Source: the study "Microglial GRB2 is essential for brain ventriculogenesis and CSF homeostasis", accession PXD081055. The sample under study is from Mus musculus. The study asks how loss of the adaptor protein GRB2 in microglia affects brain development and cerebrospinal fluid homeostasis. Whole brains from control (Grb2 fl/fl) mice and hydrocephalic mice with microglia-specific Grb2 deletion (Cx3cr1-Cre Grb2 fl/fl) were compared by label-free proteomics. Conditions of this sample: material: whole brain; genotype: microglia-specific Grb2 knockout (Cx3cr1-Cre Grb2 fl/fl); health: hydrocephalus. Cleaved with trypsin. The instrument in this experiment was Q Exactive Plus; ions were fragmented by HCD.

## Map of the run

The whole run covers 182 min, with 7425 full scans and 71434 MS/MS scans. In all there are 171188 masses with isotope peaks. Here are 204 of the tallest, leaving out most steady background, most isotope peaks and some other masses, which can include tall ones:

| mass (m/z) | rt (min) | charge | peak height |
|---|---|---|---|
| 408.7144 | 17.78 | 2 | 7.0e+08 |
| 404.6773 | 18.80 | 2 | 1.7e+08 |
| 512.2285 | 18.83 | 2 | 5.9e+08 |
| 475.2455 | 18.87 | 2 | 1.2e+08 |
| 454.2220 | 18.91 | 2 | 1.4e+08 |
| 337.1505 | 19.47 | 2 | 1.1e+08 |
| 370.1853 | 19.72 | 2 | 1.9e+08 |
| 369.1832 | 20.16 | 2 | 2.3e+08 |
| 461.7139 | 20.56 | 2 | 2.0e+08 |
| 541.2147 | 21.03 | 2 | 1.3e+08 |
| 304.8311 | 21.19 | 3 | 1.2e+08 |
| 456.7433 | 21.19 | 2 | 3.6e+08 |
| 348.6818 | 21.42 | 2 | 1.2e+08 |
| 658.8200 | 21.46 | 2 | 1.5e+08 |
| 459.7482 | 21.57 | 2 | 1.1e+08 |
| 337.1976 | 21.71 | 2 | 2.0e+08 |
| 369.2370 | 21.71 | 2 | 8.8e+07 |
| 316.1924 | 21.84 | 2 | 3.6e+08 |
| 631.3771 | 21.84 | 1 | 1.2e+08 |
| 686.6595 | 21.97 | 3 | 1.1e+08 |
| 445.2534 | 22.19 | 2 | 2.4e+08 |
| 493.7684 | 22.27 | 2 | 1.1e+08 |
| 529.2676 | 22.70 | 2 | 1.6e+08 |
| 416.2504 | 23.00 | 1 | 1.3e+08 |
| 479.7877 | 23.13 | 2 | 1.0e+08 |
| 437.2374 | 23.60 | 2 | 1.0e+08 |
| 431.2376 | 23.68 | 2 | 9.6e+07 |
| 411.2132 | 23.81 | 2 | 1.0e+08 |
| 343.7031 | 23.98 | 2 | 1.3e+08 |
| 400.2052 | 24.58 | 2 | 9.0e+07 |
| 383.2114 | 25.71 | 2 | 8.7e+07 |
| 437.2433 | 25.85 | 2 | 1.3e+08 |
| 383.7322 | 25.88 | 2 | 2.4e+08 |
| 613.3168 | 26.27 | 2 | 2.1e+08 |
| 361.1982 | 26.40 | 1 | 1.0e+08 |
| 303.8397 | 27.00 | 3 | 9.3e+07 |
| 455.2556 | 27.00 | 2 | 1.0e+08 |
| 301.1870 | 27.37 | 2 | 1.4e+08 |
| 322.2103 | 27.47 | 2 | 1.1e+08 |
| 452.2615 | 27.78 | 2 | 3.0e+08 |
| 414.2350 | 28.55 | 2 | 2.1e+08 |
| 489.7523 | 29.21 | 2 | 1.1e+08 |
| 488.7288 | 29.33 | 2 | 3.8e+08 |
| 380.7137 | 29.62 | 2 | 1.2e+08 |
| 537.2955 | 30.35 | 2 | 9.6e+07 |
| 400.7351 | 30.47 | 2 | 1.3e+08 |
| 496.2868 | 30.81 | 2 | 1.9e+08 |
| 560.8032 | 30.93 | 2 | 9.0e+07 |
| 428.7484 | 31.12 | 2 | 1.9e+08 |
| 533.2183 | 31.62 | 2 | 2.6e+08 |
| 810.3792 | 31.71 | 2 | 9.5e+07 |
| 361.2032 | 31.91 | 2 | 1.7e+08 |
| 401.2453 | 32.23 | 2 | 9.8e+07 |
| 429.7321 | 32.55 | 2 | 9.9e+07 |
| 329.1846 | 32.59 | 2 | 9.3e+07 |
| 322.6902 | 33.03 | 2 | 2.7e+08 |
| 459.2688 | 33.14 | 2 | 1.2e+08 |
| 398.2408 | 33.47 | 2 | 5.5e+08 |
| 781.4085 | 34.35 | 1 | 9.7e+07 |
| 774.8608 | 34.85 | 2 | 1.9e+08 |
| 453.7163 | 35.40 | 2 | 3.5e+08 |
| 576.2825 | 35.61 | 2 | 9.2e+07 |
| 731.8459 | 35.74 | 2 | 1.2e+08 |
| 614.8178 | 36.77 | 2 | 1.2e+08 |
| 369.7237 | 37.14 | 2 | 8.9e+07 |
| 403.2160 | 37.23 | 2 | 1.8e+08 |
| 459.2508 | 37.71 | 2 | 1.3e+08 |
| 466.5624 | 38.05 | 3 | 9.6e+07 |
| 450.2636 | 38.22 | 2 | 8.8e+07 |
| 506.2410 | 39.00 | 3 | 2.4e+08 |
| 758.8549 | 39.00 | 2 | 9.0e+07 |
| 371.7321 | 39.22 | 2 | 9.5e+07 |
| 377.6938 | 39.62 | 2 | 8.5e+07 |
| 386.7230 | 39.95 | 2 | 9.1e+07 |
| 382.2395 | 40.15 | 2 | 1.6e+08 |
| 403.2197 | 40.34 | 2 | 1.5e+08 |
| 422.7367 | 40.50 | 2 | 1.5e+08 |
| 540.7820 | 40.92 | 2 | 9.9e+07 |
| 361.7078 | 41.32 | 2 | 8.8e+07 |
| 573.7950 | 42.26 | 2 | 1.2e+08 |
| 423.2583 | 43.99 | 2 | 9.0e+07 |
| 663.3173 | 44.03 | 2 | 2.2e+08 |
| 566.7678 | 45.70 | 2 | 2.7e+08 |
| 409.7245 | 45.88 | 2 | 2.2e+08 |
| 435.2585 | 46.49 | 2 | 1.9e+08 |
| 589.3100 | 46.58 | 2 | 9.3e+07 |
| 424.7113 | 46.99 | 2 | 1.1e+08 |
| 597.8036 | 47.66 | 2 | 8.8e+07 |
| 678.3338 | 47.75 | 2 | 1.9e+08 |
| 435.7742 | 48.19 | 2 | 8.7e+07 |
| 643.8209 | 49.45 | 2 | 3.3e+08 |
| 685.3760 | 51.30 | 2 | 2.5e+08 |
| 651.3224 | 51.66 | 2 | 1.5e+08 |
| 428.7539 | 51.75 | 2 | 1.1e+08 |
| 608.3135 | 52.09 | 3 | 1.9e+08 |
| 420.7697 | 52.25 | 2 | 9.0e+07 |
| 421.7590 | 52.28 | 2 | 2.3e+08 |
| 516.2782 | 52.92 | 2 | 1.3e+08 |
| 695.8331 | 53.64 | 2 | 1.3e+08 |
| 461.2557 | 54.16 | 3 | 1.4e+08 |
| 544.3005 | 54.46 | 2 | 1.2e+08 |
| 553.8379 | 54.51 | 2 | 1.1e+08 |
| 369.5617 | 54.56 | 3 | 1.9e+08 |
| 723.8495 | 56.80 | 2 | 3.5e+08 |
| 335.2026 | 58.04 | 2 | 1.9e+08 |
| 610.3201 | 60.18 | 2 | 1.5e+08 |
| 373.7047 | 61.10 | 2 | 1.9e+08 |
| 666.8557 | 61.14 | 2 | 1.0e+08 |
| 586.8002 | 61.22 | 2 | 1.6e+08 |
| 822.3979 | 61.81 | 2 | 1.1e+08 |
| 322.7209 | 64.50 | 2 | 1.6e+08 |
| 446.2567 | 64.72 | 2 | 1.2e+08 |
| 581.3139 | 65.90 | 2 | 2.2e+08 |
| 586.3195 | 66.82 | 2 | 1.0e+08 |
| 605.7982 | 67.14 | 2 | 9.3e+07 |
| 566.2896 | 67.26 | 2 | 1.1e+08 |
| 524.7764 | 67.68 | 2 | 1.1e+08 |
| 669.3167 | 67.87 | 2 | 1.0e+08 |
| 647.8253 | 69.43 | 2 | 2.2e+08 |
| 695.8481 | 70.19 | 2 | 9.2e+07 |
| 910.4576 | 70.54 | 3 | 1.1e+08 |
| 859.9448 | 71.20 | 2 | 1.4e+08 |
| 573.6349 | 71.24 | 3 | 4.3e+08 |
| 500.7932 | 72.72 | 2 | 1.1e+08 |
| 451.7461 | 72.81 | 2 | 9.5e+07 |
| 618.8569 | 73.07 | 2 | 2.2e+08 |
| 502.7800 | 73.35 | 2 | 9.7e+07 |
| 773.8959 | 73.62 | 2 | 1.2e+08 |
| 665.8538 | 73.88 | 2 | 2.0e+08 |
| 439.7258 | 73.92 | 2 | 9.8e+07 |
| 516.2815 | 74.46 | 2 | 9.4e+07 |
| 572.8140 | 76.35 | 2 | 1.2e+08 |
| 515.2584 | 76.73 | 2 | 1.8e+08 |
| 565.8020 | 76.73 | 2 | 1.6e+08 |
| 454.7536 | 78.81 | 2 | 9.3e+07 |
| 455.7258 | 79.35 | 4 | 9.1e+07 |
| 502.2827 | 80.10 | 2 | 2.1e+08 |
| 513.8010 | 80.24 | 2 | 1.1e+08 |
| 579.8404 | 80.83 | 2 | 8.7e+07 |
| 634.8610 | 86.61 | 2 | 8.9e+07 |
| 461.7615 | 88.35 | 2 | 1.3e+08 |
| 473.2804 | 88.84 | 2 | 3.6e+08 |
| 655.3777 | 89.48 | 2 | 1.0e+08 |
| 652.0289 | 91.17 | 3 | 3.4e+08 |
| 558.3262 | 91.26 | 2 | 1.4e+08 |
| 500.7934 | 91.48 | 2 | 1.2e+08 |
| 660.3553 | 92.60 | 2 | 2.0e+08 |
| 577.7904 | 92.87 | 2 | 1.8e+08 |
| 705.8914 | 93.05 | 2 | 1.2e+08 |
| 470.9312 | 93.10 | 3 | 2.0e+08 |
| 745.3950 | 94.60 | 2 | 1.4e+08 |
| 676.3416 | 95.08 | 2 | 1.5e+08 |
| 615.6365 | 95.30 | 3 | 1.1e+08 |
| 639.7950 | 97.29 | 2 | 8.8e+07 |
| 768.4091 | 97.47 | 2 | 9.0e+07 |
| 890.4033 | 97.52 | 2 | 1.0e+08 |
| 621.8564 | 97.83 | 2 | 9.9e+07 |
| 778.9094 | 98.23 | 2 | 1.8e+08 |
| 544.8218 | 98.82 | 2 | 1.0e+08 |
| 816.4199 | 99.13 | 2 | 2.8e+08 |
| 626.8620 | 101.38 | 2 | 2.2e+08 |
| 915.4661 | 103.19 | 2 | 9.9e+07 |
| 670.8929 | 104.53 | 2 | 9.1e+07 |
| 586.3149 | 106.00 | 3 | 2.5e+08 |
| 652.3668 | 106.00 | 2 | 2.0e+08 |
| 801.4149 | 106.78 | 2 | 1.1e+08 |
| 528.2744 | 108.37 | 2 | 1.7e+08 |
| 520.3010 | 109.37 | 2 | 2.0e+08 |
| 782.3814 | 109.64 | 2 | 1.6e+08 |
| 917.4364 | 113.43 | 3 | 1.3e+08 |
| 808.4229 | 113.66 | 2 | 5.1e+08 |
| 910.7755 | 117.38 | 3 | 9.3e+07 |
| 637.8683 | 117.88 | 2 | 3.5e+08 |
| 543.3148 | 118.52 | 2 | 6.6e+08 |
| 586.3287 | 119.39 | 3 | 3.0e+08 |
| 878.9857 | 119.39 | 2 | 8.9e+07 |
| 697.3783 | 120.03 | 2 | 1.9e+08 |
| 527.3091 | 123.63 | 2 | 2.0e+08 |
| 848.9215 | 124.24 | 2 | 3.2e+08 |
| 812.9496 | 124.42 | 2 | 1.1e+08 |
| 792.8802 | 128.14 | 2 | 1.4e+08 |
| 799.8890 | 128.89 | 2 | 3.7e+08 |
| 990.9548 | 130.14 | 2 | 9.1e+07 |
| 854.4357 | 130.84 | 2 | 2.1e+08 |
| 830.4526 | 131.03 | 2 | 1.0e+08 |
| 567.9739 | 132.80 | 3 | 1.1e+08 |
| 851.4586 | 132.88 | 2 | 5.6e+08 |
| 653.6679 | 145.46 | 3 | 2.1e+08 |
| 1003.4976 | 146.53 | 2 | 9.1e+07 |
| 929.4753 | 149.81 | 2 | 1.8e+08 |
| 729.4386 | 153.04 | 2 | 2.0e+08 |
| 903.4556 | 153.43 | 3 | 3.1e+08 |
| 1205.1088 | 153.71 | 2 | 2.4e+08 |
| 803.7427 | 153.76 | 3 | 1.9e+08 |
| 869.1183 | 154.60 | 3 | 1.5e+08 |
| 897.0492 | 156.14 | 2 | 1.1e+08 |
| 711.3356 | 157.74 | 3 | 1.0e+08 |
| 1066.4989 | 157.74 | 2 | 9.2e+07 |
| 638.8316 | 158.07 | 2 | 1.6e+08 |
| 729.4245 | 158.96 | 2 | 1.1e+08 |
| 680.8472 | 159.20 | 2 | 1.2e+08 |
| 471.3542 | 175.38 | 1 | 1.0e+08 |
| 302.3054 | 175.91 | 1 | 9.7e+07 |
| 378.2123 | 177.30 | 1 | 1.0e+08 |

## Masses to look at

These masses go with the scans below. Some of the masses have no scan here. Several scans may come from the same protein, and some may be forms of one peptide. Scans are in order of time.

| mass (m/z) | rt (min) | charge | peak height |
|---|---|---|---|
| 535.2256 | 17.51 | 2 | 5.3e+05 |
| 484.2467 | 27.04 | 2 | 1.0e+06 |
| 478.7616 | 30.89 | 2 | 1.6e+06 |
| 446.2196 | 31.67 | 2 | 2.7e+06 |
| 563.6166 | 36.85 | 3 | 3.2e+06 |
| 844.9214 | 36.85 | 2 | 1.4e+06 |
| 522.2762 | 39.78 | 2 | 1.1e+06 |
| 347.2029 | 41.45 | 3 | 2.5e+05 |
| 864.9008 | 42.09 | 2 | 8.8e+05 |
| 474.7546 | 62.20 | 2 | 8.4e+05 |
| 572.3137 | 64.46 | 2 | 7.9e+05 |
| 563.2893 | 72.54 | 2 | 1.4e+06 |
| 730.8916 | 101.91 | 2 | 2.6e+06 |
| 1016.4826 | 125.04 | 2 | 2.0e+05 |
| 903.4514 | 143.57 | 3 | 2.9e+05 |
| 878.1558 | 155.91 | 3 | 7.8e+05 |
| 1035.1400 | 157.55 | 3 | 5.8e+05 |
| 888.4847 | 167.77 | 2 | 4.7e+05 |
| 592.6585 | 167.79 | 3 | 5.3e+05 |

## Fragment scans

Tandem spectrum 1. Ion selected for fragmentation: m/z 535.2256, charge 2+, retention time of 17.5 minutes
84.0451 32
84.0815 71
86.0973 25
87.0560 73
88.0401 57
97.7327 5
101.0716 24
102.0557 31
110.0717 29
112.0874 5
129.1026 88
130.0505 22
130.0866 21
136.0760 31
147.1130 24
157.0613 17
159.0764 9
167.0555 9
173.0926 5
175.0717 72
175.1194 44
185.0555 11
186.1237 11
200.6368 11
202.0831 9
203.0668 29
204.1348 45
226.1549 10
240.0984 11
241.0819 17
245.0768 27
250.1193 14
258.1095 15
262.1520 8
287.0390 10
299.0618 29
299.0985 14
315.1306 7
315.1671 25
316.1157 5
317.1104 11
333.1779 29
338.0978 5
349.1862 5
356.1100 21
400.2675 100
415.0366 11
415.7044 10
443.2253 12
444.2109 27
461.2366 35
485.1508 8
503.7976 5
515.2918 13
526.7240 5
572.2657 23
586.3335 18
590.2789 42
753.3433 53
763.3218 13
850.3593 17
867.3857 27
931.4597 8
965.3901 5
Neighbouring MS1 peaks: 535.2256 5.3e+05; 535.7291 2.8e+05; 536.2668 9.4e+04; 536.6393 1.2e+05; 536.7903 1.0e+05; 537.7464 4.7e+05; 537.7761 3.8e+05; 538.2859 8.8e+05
Sequences that fit:
1) DSNYEQEGK | 0.99
Explained peaks: imm. E-H2O (84.0451), imm. K-NH3 (84.0815), imm. N (87.0560), a1 (88.0401), imm. Q (101.0716), imm. E (102.0557), y1-H2O (129.1026), y1-NH3 (130.0866), imm. Y (136.0760), y1 (147.1130), a2 (175.0717), b2-H2O (185.0555), y2-H2O (186.1237), int. SN (202.0831), b2 (203.0668), y2 (204.1348), int. EQ-H2O (240.0984), int. EQ (258.1095), b3-H2O (299.0985), int. QEG (315.1306), y3-H2O (315.1671), b3 (317.1104), y3 (333.1779), y4-H2O (443.2253), y4-NH3 (444.2109), y4 (461.2366), y5-H2O (572.2657), y5 (590.2789), y6 (753.3433), y7-NH3 (850.3593), y7 (867.3857)

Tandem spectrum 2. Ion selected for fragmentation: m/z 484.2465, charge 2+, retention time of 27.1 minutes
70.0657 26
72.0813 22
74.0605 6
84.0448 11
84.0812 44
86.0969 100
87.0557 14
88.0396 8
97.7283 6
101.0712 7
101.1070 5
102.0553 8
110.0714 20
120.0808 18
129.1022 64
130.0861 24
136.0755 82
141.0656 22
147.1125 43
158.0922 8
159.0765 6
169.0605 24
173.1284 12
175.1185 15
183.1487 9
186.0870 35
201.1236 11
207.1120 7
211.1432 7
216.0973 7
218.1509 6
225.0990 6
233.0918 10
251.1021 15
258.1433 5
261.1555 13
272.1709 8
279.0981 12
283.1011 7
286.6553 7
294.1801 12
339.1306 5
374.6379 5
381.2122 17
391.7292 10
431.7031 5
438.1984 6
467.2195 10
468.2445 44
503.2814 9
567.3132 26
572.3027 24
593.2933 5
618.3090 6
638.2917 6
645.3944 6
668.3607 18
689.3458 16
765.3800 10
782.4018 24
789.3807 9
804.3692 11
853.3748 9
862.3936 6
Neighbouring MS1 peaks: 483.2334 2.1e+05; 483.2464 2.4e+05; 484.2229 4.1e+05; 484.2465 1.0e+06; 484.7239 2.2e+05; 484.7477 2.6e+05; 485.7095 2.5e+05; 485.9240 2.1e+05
Sequences that fit:
1) ANNTVSSFK | 0.99
Explained peaks: imm. V (72.0813), imm. T (74.0605), imm. K-NH3 (84.0812), imm. N (87.0557), imm. K (101.1070), imm. F (120.0808), y1-H2O (129.1022), y1-NH3 (130.0861), y1 (147.1125), a2 (158.0922), b2-NH3 (169.0605), b2 (186.0870), b3-NH3 (283.1011), y2 (294.1801), y3 (381.2122), y4 (468.2445), y5 (567.3132), y6 (668.3607), y7-NH3 (765.3800), y7 (782.4018)

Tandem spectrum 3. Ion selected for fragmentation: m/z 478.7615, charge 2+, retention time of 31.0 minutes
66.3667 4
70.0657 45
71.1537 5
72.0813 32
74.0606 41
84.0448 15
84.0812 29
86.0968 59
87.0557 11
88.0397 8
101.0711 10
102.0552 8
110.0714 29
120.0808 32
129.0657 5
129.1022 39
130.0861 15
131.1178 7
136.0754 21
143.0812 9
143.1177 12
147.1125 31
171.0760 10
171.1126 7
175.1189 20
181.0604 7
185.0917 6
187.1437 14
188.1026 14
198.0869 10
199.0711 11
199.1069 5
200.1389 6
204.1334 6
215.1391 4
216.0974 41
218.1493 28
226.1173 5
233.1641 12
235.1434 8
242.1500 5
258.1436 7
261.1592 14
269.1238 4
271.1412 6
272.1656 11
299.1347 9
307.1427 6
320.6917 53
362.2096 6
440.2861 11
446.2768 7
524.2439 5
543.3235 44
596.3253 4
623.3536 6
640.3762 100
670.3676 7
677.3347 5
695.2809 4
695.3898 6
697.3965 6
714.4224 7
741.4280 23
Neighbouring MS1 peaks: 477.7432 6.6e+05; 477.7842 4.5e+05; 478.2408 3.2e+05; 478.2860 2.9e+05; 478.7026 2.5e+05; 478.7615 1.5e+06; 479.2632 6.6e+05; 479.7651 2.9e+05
Sequences that fit:
1) NTTPPSLAR | 0.99
Explained peaks: imm. P (70.0657), imm. T (74.0606), imm. L/I (86.0968), a1 (87.0557), int. TP-CO (171.1126), y1 (175.1189), int. PS (185.0917), a2 (188.1026), b2-H2O (198.0869), b2-NH3 (199.0711), int. TP (199.1069), b2 (216.0974), y5²⁺ (272.1656), b3-H2O (299.1347), y6²⁺ (320.6917), y7-H2O²⁺ (362.2096), y5 (543.3235), y6-NH3 (623.3536), y6 (640.3762), y7 (741.4280)

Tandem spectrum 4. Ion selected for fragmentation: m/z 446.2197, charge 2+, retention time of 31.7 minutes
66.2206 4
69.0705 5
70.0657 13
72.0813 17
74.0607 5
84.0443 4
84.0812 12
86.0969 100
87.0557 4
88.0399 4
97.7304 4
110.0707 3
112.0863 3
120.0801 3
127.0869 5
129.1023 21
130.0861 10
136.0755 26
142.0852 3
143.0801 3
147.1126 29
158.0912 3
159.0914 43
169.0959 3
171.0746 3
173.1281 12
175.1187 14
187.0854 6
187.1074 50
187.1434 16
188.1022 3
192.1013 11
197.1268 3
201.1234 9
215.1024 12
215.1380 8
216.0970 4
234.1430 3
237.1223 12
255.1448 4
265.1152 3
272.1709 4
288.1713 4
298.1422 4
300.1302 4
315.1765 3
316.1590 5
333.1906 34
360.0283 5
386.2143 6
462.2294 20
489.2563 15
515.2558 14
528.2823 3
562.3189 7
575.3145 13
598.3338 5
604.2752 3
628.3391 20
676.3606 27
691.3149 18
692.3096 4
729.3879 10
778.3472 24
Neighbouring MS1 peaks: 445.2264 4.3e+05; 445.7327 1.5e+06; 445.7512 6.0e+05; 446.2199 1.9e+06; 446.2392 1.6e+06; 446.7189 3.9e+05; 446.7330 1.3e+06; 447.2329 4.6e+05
Sequences that fit:
1) ISSDWQR | 0.98
Explained peaks: imm. Q-NH3 (84.0443), imm. L/I (86.0969), imm. D (88.0399), imm. R-NH3 (112.0863), y1-NH3 (158.0912), imm. W (159.0914), a2 (173.1281), y1 (175.1187), b2 (201.1234), y3 (489.2563), y5 (691.3149), y6 (778.3472)
Likely interfering peptide: YTIENPR/2 at m/z 446.73, with y2 (272.1709), y3 (386.2143), y4 (515.2558), y5 (628.3391), y6 (729.3879)

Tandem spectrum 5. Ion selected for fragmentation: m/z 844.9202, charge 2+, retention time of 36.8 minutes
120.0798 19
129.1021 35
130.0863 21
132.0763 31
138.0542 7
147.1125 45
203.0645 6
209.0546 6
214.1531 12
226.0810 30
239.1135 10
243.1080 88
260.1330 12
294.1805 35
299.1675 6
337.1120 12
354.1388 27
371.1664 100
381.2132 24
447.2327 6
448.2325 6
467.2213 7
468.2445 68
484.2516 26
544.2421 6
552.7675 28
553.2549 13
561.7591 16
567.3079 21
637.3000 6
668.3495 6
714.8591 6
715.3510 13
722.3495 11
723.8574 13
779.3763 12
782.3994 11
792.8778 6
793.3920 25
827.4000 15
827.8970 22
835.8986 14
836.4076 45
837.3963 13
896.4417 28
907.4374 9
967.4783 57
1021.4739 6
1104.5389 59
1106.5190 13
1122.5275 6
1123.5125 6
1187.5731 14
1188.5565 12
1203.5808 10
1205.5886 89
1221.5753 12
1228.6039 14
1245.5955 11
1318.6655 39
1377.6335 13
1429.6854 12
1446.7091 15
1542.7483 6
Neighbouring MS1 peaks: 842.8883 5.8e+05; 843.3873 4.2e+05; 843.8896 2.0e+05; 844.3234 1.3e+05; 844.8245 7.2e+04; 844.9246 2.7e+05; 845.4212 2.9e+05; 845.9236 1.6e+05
Relative to scan 2, this peptide measures about 721.35 Da heavier. Recurring here: that scan's y1, y2, y3, y4, y5, y6 and y7. Moved by the same mass: scan 2's b2 to 907.4374 (b8 here).
Sequences that fit:
1) NQQITHANNTVSSFK | 0.99
Explained peaks: imm. F (120.0798), y1-H2O (129.1021), y1-NH3 (130.0863), y1 (147.1125), b2-NH3 (226.0810), int. TH (239.1135), b2 (243.1080), y2 (294.1805), b3-NH3 (354.1388), b3 (371.1664), y3 (381.2132), b4-NH3 (467.2213), y4 (468.2445), b4 (484.2516), y10²⁺ (552.7675), b10-NH3²⁺ (553.2549), b10²⁺ (561.7591), y5 (567.3079), y6 (668.3495), y13-H2O²⁺ (714.8591), y13-NH3²⁺ (715.3510), b6 (722.3495), y13²⁺ (723.8574), y14-NH3²⁺ (779.3763), y7 (782.3994), b7 (793.3920), parent-H2O²⁺ (835.8986), parent-NH3²⁺ (836.4076), y8 (896.4417), b8 (907.4374), y9 (967.4783), b9 (1021.4739), y10 (1104.5389), b10 (1122.5275), y11-H2O (1187.5731), y11-NH3 (1188.5565), b11-H2O (1203.5808), y11 (1205.5886), b11 (1221.5753), y12 (1318.6655), b13-H2O (1377.6335), y13-NH3 (1429.6854), y13 (1446.7091), b14 (1542.7483)

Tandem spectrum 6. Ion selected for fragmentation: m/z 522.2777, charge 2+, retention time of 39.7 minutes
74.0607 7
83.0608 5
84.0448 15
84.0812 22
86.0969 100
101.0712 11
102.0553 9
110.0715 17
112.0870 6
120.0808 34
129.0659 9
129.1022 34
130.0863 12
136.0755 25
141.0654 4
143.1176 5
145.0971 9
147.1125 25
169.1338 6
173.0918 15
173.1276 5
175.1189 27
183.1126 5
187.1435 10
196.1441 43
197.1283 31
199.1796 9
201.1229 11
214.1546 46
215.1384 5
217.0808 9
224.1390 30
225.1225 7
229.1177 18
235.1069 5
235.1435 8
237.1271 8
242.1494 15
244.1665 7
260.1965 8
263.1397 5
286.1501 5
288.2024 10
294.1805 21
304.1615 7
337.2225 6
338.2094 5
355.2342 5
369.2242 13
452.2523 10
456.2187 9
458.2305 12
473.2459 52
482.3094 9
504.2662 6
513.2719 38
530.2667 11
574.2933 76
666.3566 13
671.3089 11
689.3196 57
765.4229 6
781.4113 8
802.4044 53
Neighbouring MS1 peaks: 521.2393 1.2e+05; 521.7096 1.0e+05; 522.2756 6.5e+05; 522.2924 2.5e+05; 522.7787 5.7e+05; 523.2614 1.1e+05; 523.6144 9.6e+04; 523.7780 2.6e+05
Sequences that fit:
1) QLLDTPNSR | 0.99
Explained peaks: imm. T (74.0607), imm. Q-NH3 (84.0448), imm. L/I (86.0969), a1 (101.0712), imm. R-NH3 (112.0870), y1 (175.1189), int. LD-CO (201.1229), a2 (214.1546), int. DT (217.0808), b2-H2O (224.1390), b2-NH3 (225.1225), int. LD (229.1177), y4²⁺ (237.1271), b2 (242.1494), b3-H2O (337.2225), b3-NH3 (338.2094), b3 (355.2342), b4-H2O (452.2523), y4-NH3 (456.2187), y4 (473.2459), parent-H2O²⁺ (513.2719), y5 (574.2933), y6-H2O (671.3089), y6 (689.3196), y7 (802.4044)

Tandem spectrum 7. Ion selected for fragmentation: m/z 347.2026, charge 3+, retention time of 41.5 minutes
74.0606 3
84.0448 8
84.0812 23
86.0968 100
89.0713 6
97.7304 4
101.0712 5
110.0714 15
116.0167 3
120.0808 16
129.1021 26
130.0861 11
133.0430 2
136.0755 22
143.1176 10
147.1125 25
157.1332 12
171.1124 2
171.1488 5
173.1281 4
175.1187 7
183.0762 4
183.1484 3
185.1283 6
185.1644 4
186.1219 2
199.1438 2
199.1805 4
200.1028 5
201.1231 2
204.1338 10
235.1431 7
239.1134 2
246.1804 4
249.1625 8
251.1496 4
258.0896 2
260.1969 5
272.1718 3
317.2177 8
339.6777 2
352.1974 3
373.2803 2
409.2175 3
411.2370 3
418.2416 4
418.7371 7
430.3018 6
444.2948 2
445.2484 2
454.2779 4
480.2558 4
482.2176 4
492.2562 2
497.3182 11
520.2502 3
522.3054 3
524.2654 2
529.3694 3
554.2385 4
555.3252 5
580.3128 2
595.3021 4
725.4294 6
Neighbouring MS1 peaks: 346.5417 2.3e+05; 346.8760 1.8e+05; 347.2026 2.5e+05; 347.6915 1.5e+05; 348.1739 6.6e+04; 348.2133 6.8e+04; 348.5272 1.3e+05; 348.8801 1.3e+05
Sequences that fit: unassigned

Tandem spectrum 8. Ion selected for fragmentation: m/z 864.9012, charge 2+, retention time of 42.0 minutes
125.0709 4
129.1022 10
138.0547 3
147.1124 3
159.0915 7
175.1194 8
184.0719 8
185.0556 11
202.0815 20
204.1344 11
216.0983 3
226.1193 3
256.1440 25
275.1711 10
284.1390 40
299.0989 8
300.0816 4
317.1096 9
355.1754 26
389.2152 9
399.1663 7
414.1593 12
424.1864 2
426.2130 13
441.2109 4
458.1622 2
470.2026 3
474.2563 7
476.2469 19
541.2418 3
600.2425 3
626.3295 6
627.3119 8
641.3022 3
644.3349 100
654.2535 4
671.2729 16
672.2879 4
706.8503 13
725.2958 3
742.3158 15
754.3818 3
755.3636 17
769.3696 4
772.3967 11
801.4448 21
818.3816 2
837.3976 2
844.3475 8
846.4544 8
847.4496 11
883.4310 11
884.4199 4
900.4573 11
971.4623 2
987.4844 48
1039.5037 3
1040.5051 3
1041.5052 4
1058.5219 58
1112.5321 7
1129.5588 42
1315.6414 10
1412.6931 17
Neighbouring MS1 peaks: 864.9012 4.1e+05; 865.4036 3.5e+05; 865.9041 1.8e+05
Sequences that fit:
1) NSDPWAASQQPASNAGK | 0.99
Explained peaks: y1-H2O (129.1022), y1 (147.1124), imm. W (159.0915), b2-H2O (184.0719), b2-NH3 (185.0556), b2 (202.0815), y2 (204.1344), int. SQ (216.0983), int. QP (226.1193), int. PW-CO (256.1440), y3 (275.1711), int. PW (284.1390), b3-H2O (299.0989), b3-NH3 (300.0816), b3 (317.1096), int. PWA (355.1754), y4 (389.2152), int. DPW (399.1663), b4 (414.1593), int. PWAA (426.2130), int. SQQP (441.2109), int. DPWA (470.2026), y5 (476.2469), b5 (600.2425), y7-H2O (626.3295), y7-NH3 (627.3119), int. PWAASQ (641.3022), y7 (644.3349), b6-NH3 (654.2535), b6 (671.2729), y14²⁺ (706.8503), b7-NH3 (725.2958), b7 (742.3158), y8-H2O (754.3818), y8-NH3 (755.3636), y8 (772.3967), y9-NH3 (883.4310), y9 (900.4573), y10 (987.4844), y11-H2O (1040.5051), y11-NH3 (1041.5052), y11 (1058.5219), y12-NH3 (1112.5321), y12 (1129.5588), y13 (1315.6414), y14 (1412.6931)

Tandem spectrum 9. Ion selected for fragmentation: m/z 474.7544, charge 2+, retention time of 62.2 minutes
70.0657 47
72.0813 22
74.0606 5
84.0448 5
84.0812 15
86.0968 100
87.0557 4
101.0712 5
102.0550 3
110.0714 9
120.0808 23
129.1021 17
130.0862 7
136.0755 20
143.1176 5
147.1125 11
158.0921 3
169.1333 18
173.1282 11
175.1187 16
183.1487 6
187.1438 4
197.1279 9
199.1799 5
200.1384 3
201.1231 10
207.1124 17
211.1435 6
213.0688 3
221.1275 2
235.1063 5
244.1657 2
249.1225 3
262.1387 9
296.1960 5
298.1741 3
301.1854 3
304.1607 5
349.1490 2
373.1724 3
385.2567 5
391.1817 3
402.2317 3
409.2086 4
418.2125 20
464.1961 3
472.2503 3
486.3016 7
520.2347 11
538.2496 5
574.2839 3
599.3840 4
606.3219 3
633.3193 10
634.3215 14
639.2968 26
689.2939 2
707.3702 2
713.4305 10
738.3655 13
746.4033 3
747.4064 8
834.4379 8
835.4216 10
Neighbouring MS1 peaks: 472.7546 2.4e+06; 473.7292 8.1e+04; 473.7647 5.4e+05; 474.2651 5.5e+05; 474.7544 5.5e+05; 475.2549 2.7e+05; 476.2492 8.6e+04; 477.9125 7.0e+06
Sequences that fit:
1) LPVTFEDK | 0.99
Explained peaks: imm. P (70.0657), imm. V (72.0813), imm. T (74.0606), imm. E-H2O (84.0448), imm. K-NH3 (84.0812), imm. L/I (86.0968), imm. E (102.0550), imm. F (120.0808), y1-H2O (129.1021), y1-NH3 (130.0862), y1 (147.1125), int. PV-CO (169.1333), int. VT-CO (173.1282), a2 (183.1487), int. PV (197.1279), int. VT (201.1231), b2 (211.1435), int. TF-CO (221.1275), int. TF (249.1225), y2 (262.1387), int. PVT (298.1741), y3-H2O (373.1724), y3 (391.1817), y7-H2O²⁺ (409.2086), y7²⁺ (418.2125), y4-H2O (520.2347), y4 (538.2496), int. PVTFE (574.2839), y5 (639.2968), y6 (738.3655), y7 (835.4216)

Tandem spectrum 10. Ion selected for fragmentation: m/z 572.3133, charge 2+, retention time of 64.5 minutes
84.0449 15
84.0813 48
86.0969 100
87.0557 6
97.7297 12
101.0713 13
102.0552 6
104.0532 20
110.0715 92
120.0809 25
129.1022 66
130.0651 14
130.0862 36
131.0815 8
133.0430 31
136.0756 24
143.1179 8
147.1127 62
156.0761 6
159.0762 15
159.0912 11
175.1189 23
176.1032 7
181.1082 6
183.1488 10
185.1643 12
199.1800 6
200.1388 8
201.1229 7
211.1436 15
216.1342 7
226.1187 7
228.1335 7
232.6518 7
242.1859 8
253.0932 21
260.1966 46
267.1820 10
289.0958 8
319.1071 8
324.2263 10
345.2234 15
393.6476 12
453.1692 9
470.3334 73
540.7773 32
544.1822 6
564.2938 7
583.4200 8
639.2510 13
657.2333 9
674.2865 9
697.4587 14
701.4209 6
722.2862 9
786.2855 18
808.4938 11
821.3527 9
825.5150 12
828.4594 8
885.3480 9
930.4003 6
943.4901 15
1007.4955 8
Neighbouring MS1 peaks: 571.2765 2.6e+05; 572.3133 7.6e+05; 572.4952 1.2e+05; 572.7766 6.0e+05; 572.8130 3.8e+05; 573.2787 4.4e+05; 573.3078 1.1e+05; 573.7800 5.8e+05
Sequences that fit:
1) TGC(+57.02)QNIPIIK | 0.99
Explained peaks: imm. Q-NH3 (84.0449), imm. K-NH3 (84.0813), imm. L/I (86.0969), imm. N (87.0557), imm. Q (101.0713), y1-H2O (129.1022), y1-NH3 (130.0862), a2 (131.0815), imm. C(cam) (133.0430), y1 (147.1127), b2 (159.0762), y2-H2O (242.1859), y2 (260.1966), b3 (319.1071), int. IPI (324.2263), y4 (470.3334), b5-NH3 (544.1822), y5 (583.4200), b6 (674.2865), y6 (697.4587), y7-NH3 (808.4938), y7 (825.5150)

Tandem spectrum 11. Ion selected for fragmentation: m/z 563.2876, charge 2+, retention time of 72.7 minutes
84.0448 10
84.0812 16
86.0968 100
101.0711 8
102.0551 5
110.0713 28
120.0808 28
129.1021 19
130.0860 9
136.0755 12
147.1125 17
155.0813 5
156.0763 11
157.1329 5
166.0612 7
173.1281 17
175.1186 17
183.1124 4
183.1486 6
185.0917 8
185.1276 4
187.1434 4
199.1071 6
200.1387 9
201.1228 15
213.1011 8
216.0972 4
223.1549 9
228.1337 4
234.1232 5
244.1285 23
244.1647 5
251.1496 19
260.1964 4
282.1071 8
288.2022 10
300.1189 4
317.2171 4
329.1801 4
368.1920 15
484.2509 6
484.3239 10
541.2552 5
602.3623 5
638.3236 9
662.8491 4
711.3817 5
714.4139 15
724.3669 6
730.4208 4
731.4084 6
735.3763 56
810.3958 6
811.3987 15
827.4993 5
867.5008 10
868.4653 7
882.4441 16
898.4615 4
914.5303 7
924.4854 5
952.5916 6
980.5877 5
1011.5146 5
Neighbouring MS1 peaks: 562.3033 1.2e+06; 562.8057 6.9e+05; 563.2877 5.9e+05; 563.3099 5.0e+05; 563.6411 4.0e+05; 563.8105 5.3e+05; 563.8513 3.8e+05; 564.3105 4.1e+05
Sequences that fit:
1) SGVFPSNYVR | 0.90
Explained peaks: imm. F (120.0808), imm. Y (136.0755), y1 (175.1186), b3 (244.1285), y6²⁺ (368.1920), y5 (638.3236), y6 (735.3763), y7 (882.4441)
Likely interfering peptide: DPSLTEPVIR/2 at m/z 563.81, with y2 (288.2022), b3 (300.1189), y4 (484.3239), y6 (714.4139), y7 (827.4993), y8 (914.5303)

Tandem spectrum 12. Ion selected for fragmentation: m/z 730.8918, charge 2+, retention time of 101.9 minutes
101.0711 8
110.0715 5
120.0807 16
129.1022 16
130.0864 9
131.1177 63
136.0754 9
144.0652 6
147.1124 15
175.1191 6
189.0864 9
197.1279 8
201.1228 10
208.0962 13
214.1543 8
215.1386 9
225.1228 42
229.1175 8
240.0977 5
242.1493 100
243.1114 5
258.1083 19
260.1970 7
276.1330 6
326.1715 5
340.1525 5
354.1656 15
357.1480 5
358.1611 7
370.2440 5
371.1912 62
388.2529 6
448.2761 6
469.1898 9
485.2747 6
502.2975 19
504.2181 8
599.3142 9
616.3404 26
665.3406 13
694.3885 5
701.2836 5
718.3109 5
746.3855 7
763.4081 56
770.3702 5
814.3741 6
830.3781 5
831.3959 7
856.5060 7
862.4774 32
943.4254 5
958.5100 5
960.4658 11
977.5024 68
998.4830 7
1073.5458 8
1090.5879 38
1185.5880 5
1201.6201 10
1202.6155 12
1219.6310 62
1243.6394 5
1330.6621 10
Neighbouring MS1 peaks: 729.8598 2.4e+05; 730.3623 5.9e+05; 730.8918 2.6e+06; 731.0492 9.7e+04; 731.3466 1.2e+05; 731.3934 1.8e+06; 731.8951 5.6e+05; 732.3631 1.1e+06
Sequences that fit:
1) LQEIDVFNNQLK | 0.99
Explained peaks: imm. Q (101.0711), imm. F (120.0807), y1-H2O (129.1022), y1-NH3 (130.0864), y1 (147.1124), int. ID-CO (201.1228), a2 (214.1543), b2-NH3 (225.1228), int. ID (229.1175), int. QE-H2O (240.0977), b2 (242.1493), int. QE (258.1083), y2 (260.1970), int. EID-H2O (340.1525), b3-NH3 (354.1656), int. EID (358.1611), y3-H2O (370.2440), b3 (371.1912), y3 (388.2529), y4-NH3 (485.2747), y4 (502.2975), int. FNNQ (504.2181), y5 (616.3404), y11-H2O²⁺ (665.3406), y6-NH3 (746.3855), y6 (763.4081), y7 (862.4774), y8 (977.5024), y9 (1090.5879), y10-H2O (1201.6201), y10-H2O+i (1202.6155), y10 (1219.6310), y11-NH3 (1330.6621)

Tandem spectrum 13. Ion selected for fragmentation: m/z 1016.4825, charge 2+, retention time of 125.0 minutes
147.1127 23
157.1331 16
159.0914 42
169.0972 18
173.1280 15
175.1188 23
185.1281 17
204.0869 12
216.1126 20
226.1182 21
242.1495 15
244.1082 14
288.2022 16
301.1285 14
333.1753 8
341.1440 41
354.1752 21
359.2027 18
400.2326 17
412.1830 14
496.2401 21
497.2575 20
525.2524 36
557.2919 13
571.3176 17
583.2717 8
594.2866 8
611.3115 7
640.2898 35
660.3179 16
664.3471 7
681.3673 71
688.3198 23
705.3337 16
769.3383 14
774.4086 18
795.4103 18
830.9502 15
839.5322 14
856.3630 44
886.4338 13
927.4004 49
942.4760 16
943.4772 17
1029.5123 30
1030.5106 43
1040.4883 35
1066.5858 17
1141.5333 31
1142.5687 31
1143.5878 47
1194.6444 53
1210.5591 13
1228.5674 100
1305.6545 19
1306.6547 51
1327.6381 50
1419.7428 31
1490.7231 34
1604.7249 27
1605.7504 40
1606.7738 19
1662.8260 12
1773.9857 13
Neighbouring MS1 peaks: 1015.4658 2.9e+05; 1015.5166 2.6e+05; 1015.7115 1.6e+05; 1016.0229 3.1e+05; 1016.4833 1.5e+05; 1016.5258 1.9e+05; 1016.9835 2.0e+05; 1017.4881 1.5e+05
Sequences that fit:
1) ALGWNYVSTLASEGSYGEK | 0.99
Explained peaks: y1 (147.1127), a2 (157.1331), imm. W (159.0914), b2 (185.1281), int. GW-CO (216.1126), b3 (242.1495), int. GW (244.1082), int. WN (301.1285), y3 (333.1753), y4 (496.2401), y5 (583.2717), y6 (640.2898), b6 (705.3337), y7 (769.3383), y8 (856.3630), y9 (927.4004), y10 (1040.4883), y11 (1141.5333), y12-H2O (1210.5591), y12 (1228.5674), y13 (1327.6381), y15 (1604.7249)
Likely interfering peptide: SLPAGDALYLSFNPPQPSR/2 at m/z 1015.53, with y1 (175.1188), y3 (359.2027), y6 (681.3673), y7 (795.4103), y8 (942.4760), y9 (1029.5123), y11 (1305.6545)

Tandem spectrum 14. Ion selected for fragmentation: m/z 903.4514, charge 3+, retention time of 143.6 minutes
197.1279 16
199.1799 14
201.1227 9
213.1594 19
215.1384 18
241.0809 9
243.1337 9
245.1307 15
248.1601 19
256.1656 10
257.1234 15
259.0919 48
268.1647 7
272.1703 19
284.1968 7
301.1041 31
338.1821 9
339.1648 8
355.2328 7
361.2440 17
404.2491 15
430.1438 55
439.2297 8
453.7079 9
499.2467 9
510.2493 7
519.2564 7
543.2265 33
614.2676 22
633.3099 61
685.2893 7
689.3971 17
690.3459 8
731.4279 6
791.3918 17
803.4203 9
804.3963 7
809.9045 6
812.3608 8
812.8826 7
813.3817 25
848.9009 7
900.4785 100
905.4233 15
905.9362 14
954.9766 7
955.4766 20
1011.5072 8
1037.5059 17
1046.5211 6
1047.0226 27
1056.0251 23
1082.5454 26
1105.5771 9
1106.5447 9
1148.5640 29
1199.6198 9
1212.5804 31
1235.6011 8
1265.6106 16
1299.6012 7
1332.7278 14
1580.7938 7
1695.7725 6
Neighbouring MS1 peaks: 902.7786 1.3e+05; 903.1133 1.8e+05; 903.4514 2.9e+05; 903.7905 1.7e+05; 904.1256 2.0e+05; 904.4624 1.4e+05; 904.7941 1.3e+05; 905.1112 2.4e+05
Sequences that fit:
1) PGSHSQQTTLLDLMDALPSSGPVTQK | 0.90
Explained peaks: b9-H2O²⁺ (453.7079), b10-H2O²⁺ (510.2493), b10²⁺ (519.2564), b12²⁺ (633.3099), y8 (803.4203), b15²⁺ (812.8826), y9 (900.4785), b10 (1037.5059), y12 (1199.6198), b12 (1265.6106), b16 (1695.7725)

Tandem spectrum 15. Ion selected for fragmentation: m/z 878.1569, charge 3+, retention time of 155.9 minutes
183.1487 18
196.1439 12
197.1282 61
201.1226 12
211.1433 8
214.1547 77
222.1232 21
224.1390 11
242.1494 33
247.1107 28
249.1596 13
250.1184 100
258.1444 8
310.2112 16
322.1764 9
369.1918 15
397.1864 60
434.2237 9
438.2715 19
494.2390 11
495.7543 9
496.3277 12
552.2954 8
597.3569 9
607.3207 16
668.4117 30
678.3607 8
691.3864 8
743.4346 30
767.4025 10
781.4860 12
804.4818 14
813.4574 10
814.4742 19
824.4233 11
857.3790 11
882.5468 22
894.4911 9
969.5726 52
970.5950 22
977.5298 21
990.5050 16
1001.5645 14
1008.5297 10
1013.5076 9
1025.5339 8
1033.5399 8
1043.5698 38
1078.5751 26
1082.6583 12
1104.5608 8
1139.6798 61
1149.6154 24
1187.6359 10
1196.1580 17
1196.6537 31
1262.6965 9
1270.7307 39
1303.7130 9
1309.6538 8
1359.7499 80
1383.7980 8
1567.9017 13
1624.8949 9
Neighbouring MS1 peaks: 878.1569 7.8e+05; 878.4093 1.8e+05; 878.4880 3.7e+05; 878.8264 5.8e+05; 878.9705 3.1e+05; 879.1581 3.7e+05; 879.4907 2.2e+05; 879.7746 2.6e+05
Sequences that fit:
1) QIPVLQTNNGPSLMGLSTIATHLVK | 0.99
Explained peaks: a2 (214.1547), b2-H2O (224.1390), b2 (242.1494), int. GLS (258.1444), int. IPV (310.2112), b3-NH3 (322.1764), b4 (438.2715), y4 (496.3277), y6 (668.4117), y7 (781.4860), y8 (882.5468), b8 (894.4911), y9 (969.5726), y19²⁺ (977.5298), b9 (1008.5297), y10 (1082.6583), y11 (1139.6798), y23-NH3²⁺ (1187.6359), y23²⁺ (1196.1580), y23²⁺+i (1196.6537), y12 (1270.7307), y13 (1383.7980), y15 (1567.9017), y16 (1624.8949)

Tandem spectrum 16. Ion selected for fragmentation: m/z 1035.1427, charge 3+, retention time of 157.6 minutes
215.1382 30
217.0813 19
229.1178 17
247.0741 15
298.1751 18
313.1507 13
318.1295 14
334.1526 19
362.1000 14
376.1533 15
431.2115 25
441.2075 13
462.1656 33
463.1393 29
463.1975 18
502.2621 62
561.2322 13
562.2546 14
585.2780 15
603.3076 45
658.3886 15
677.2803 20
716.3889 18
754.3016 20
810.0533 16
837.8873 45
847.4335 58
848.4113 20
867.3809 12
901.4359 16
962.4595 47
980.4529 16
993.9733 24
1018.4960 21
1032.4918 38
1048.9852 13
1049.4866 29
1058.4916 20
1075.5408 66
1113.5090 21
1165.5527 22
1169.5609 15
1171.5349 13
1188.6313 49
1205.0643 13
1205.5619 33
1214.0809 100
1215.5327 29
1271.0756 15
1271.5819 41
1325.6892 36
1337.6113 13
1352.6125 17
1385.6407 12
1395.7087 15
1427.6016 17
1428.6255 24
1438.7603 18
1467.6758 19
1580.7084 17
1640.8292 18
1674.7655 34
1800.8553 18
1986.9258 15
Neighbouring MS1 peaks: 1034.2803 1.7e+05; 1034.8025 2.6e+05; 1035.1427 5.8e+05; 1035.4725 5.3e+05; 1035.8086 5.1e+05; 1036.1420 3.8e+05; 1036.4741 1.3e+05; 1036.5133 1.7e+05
Sequences that fit:
1) LTTDMDPSQQWC(+57.02)SDLHLLDMLTPTER | 0.99
Explained peaks: b2 (215.1382), int. TD (217.0813), int. DL (229.1178), int. DM (247.0741), b3-H2O (298.1751), int. PSQ (313.1507), int. TTD (318.1295), int. DMD (362.1000), b4 (431.2115), int. PSQQ (441.2075), y4 (502.2621), b5 (562.2546), y5 (603.3076), b6 (677.2803), y6 (716.3889), y7 (847.4335), y8 (962.4595), y16²⁺ (993.9733), y17-H2O²⁺ (1048.9852), y17-NH3²⁺ (1049.4866), y9 (1075.5408), y18-NH3²⁺ (1113.5090), y19²⁺ (1165.5527), y10 (1188.6313), y20-H2O²⁺ (1205.0643), y20-NH3²⁺ (1205.5619), y20²⁺ (1214.0809), y21²⁺ (1271.5819), y11 (1325.6892), y12 (1438.7603), y14 (1640.8292), y15 (1800.8553), y16 (1986.9258)

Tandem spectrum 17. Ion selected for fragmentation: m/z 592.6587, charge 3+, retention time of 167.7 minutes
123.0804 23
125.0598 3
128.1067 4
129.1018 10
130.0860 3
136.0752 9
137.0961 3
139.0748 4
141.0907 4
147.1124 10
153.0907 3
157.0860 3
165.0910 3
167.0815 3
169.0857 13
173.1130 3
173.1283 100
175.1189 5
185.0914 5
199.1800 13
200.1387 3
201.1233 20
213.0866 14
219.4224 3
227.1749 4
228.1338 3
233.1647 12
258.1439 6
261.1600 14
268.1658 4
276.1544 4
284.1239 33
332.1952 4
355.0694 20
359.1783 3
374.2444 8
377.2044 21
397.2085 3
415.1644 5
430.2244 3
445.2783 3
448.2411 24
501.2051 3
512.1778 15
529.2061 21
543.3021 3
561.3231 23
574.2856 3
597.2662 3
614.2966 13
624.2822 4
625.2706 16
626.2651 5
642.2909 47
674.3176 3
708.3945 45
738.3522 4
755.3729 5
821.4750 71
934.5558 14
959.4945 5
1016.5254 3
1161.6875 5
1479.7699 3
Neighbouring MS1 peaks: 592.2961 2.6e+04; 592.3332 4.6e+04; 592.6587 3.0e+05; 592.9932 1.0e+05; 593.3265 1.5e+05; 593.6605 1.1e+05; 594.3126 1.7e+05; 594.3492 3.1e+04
Sequences that fit:
1) SIPDAMNLILFLATEK | 0.99
Explained peaks: y1-H2O (129.1018), y1-NH3 (130.0860), y1 (147.1124), a2 (173.1283), int. PD-CO (185.0914), int. LI-CO (199.1800), int. NL-CO (200.1387), b2 (201.1233), int. PD (213.0866), int. LI (227.1749), int. NL (228.1338), int. LF-CO (233.1647), y2-H2O (258.1439), int. LF (261.1600), y2 (276.1544), int. PDA (284.1239), int. FLA (332.1952), int. ILF (374.2444), y3 (377.2044), int. IPDA (397.2085), int. PDAM (415.1644), y4-H2O (430.2244), int. LFLA (445.2783), y4 (448.2411), int. PDAMN (529.2061), y5 (561.3231), b6-H2O (597.2662), int. PDAMNL (642.2909), y6 (708.3945), y7 (821.4750), y8 (934.5558), y10 (1161.6875)

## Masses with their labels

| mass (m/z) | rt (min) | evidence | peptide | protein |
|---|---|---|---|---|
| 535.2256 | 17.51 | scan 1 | DSNYEQEGK | Grm7 |
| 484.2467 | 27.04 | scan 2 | ANNTVSSFK | Hsph1 |
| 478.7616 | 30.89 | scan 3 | NTTPPSLAR | Zc2hc1a |
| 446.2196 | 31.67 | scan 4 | ISSDWQR | Lrpprc |
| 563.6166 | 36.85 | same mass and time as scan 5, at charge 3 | NQQITHANNTVSSFK | Hsph1 |
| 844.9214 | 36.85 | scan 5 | NQQITHANNTVSSFK | Hsph1 |
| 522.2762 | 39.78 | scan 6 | QLLDTPNSR | Grm7 |
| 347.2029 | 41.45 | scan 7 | unlabelled | - |
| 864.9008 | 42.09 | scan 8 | NSDPWAASQQPASNAGK | Epn2 |
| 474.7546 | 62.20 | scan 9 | LPVTFEDK | Itsn1 (or a close relative) |
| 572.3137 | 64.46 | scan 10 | TGC(+57.02)QNIPIIK | Grm7 |
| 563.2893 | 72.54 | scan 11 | SGVFPSNYVR | Itsn1 |
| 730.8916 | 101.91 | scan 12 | LQEIDVFNNQLK | Itsn1 |
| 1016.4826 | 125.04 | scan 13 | ALGWNYVSTLASEGSYGEK | Grm7 |
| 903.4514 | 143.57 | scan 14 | PGSHSQQTTLLDLMDALPSSGPVTQK | Epn2 |
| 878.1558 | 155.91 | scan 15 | QIPVLQTNNGPSLMGLSTIATHLVK | Eef1e1 |
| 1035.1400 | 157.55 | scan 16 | LTTDMDPSQQWC(+57.02)SDLHLLDMLTPTER | Itsn1 |
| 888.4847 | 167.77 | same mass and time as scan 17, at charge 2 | SIPDAMNLILFLATEK | Lrpprc |
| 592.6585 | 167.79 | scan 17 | SIPDAMNLILFLATEK | Lrpprc |

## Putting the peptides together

- Scans 1, 6, 10 and 13: 4 peptides of Metabotropic glutamate receptor 7 (Grm7, Q68ED2). These scans cover residues 215-233, 273-281, 399-407 and 574-583 of its 915 residues.
- Scans 2 and 5: 2 peptides of Heat shock protein 105 kDa (Hsph1, Q61699). These scans cover residues 54-68 of its 858 residues.
- Scans 4 and 17: 2 peptides of Leucine-rich PPR motif-containing protein, mitochondrial (Lrpprc, Q6PB66). These scans cover residues 333-348 and 966-972 of its 1392 residues.
- Scans 8 and 14: 2 peptides of Epsin-2 (Epn2, Q8CHU3). These scans cover residues 286-311 and 368-384 of its 595 residues.
- Scans 9, 11, 12 and 16: 4 peptides of Intersectin-1 (Itsn1, Q9Z0R4). These scans cover residues 345-352, 596-607, 1040-1049 and 1204-1229 of its 1714 residues. 1 of the peptides could also come from a close relative.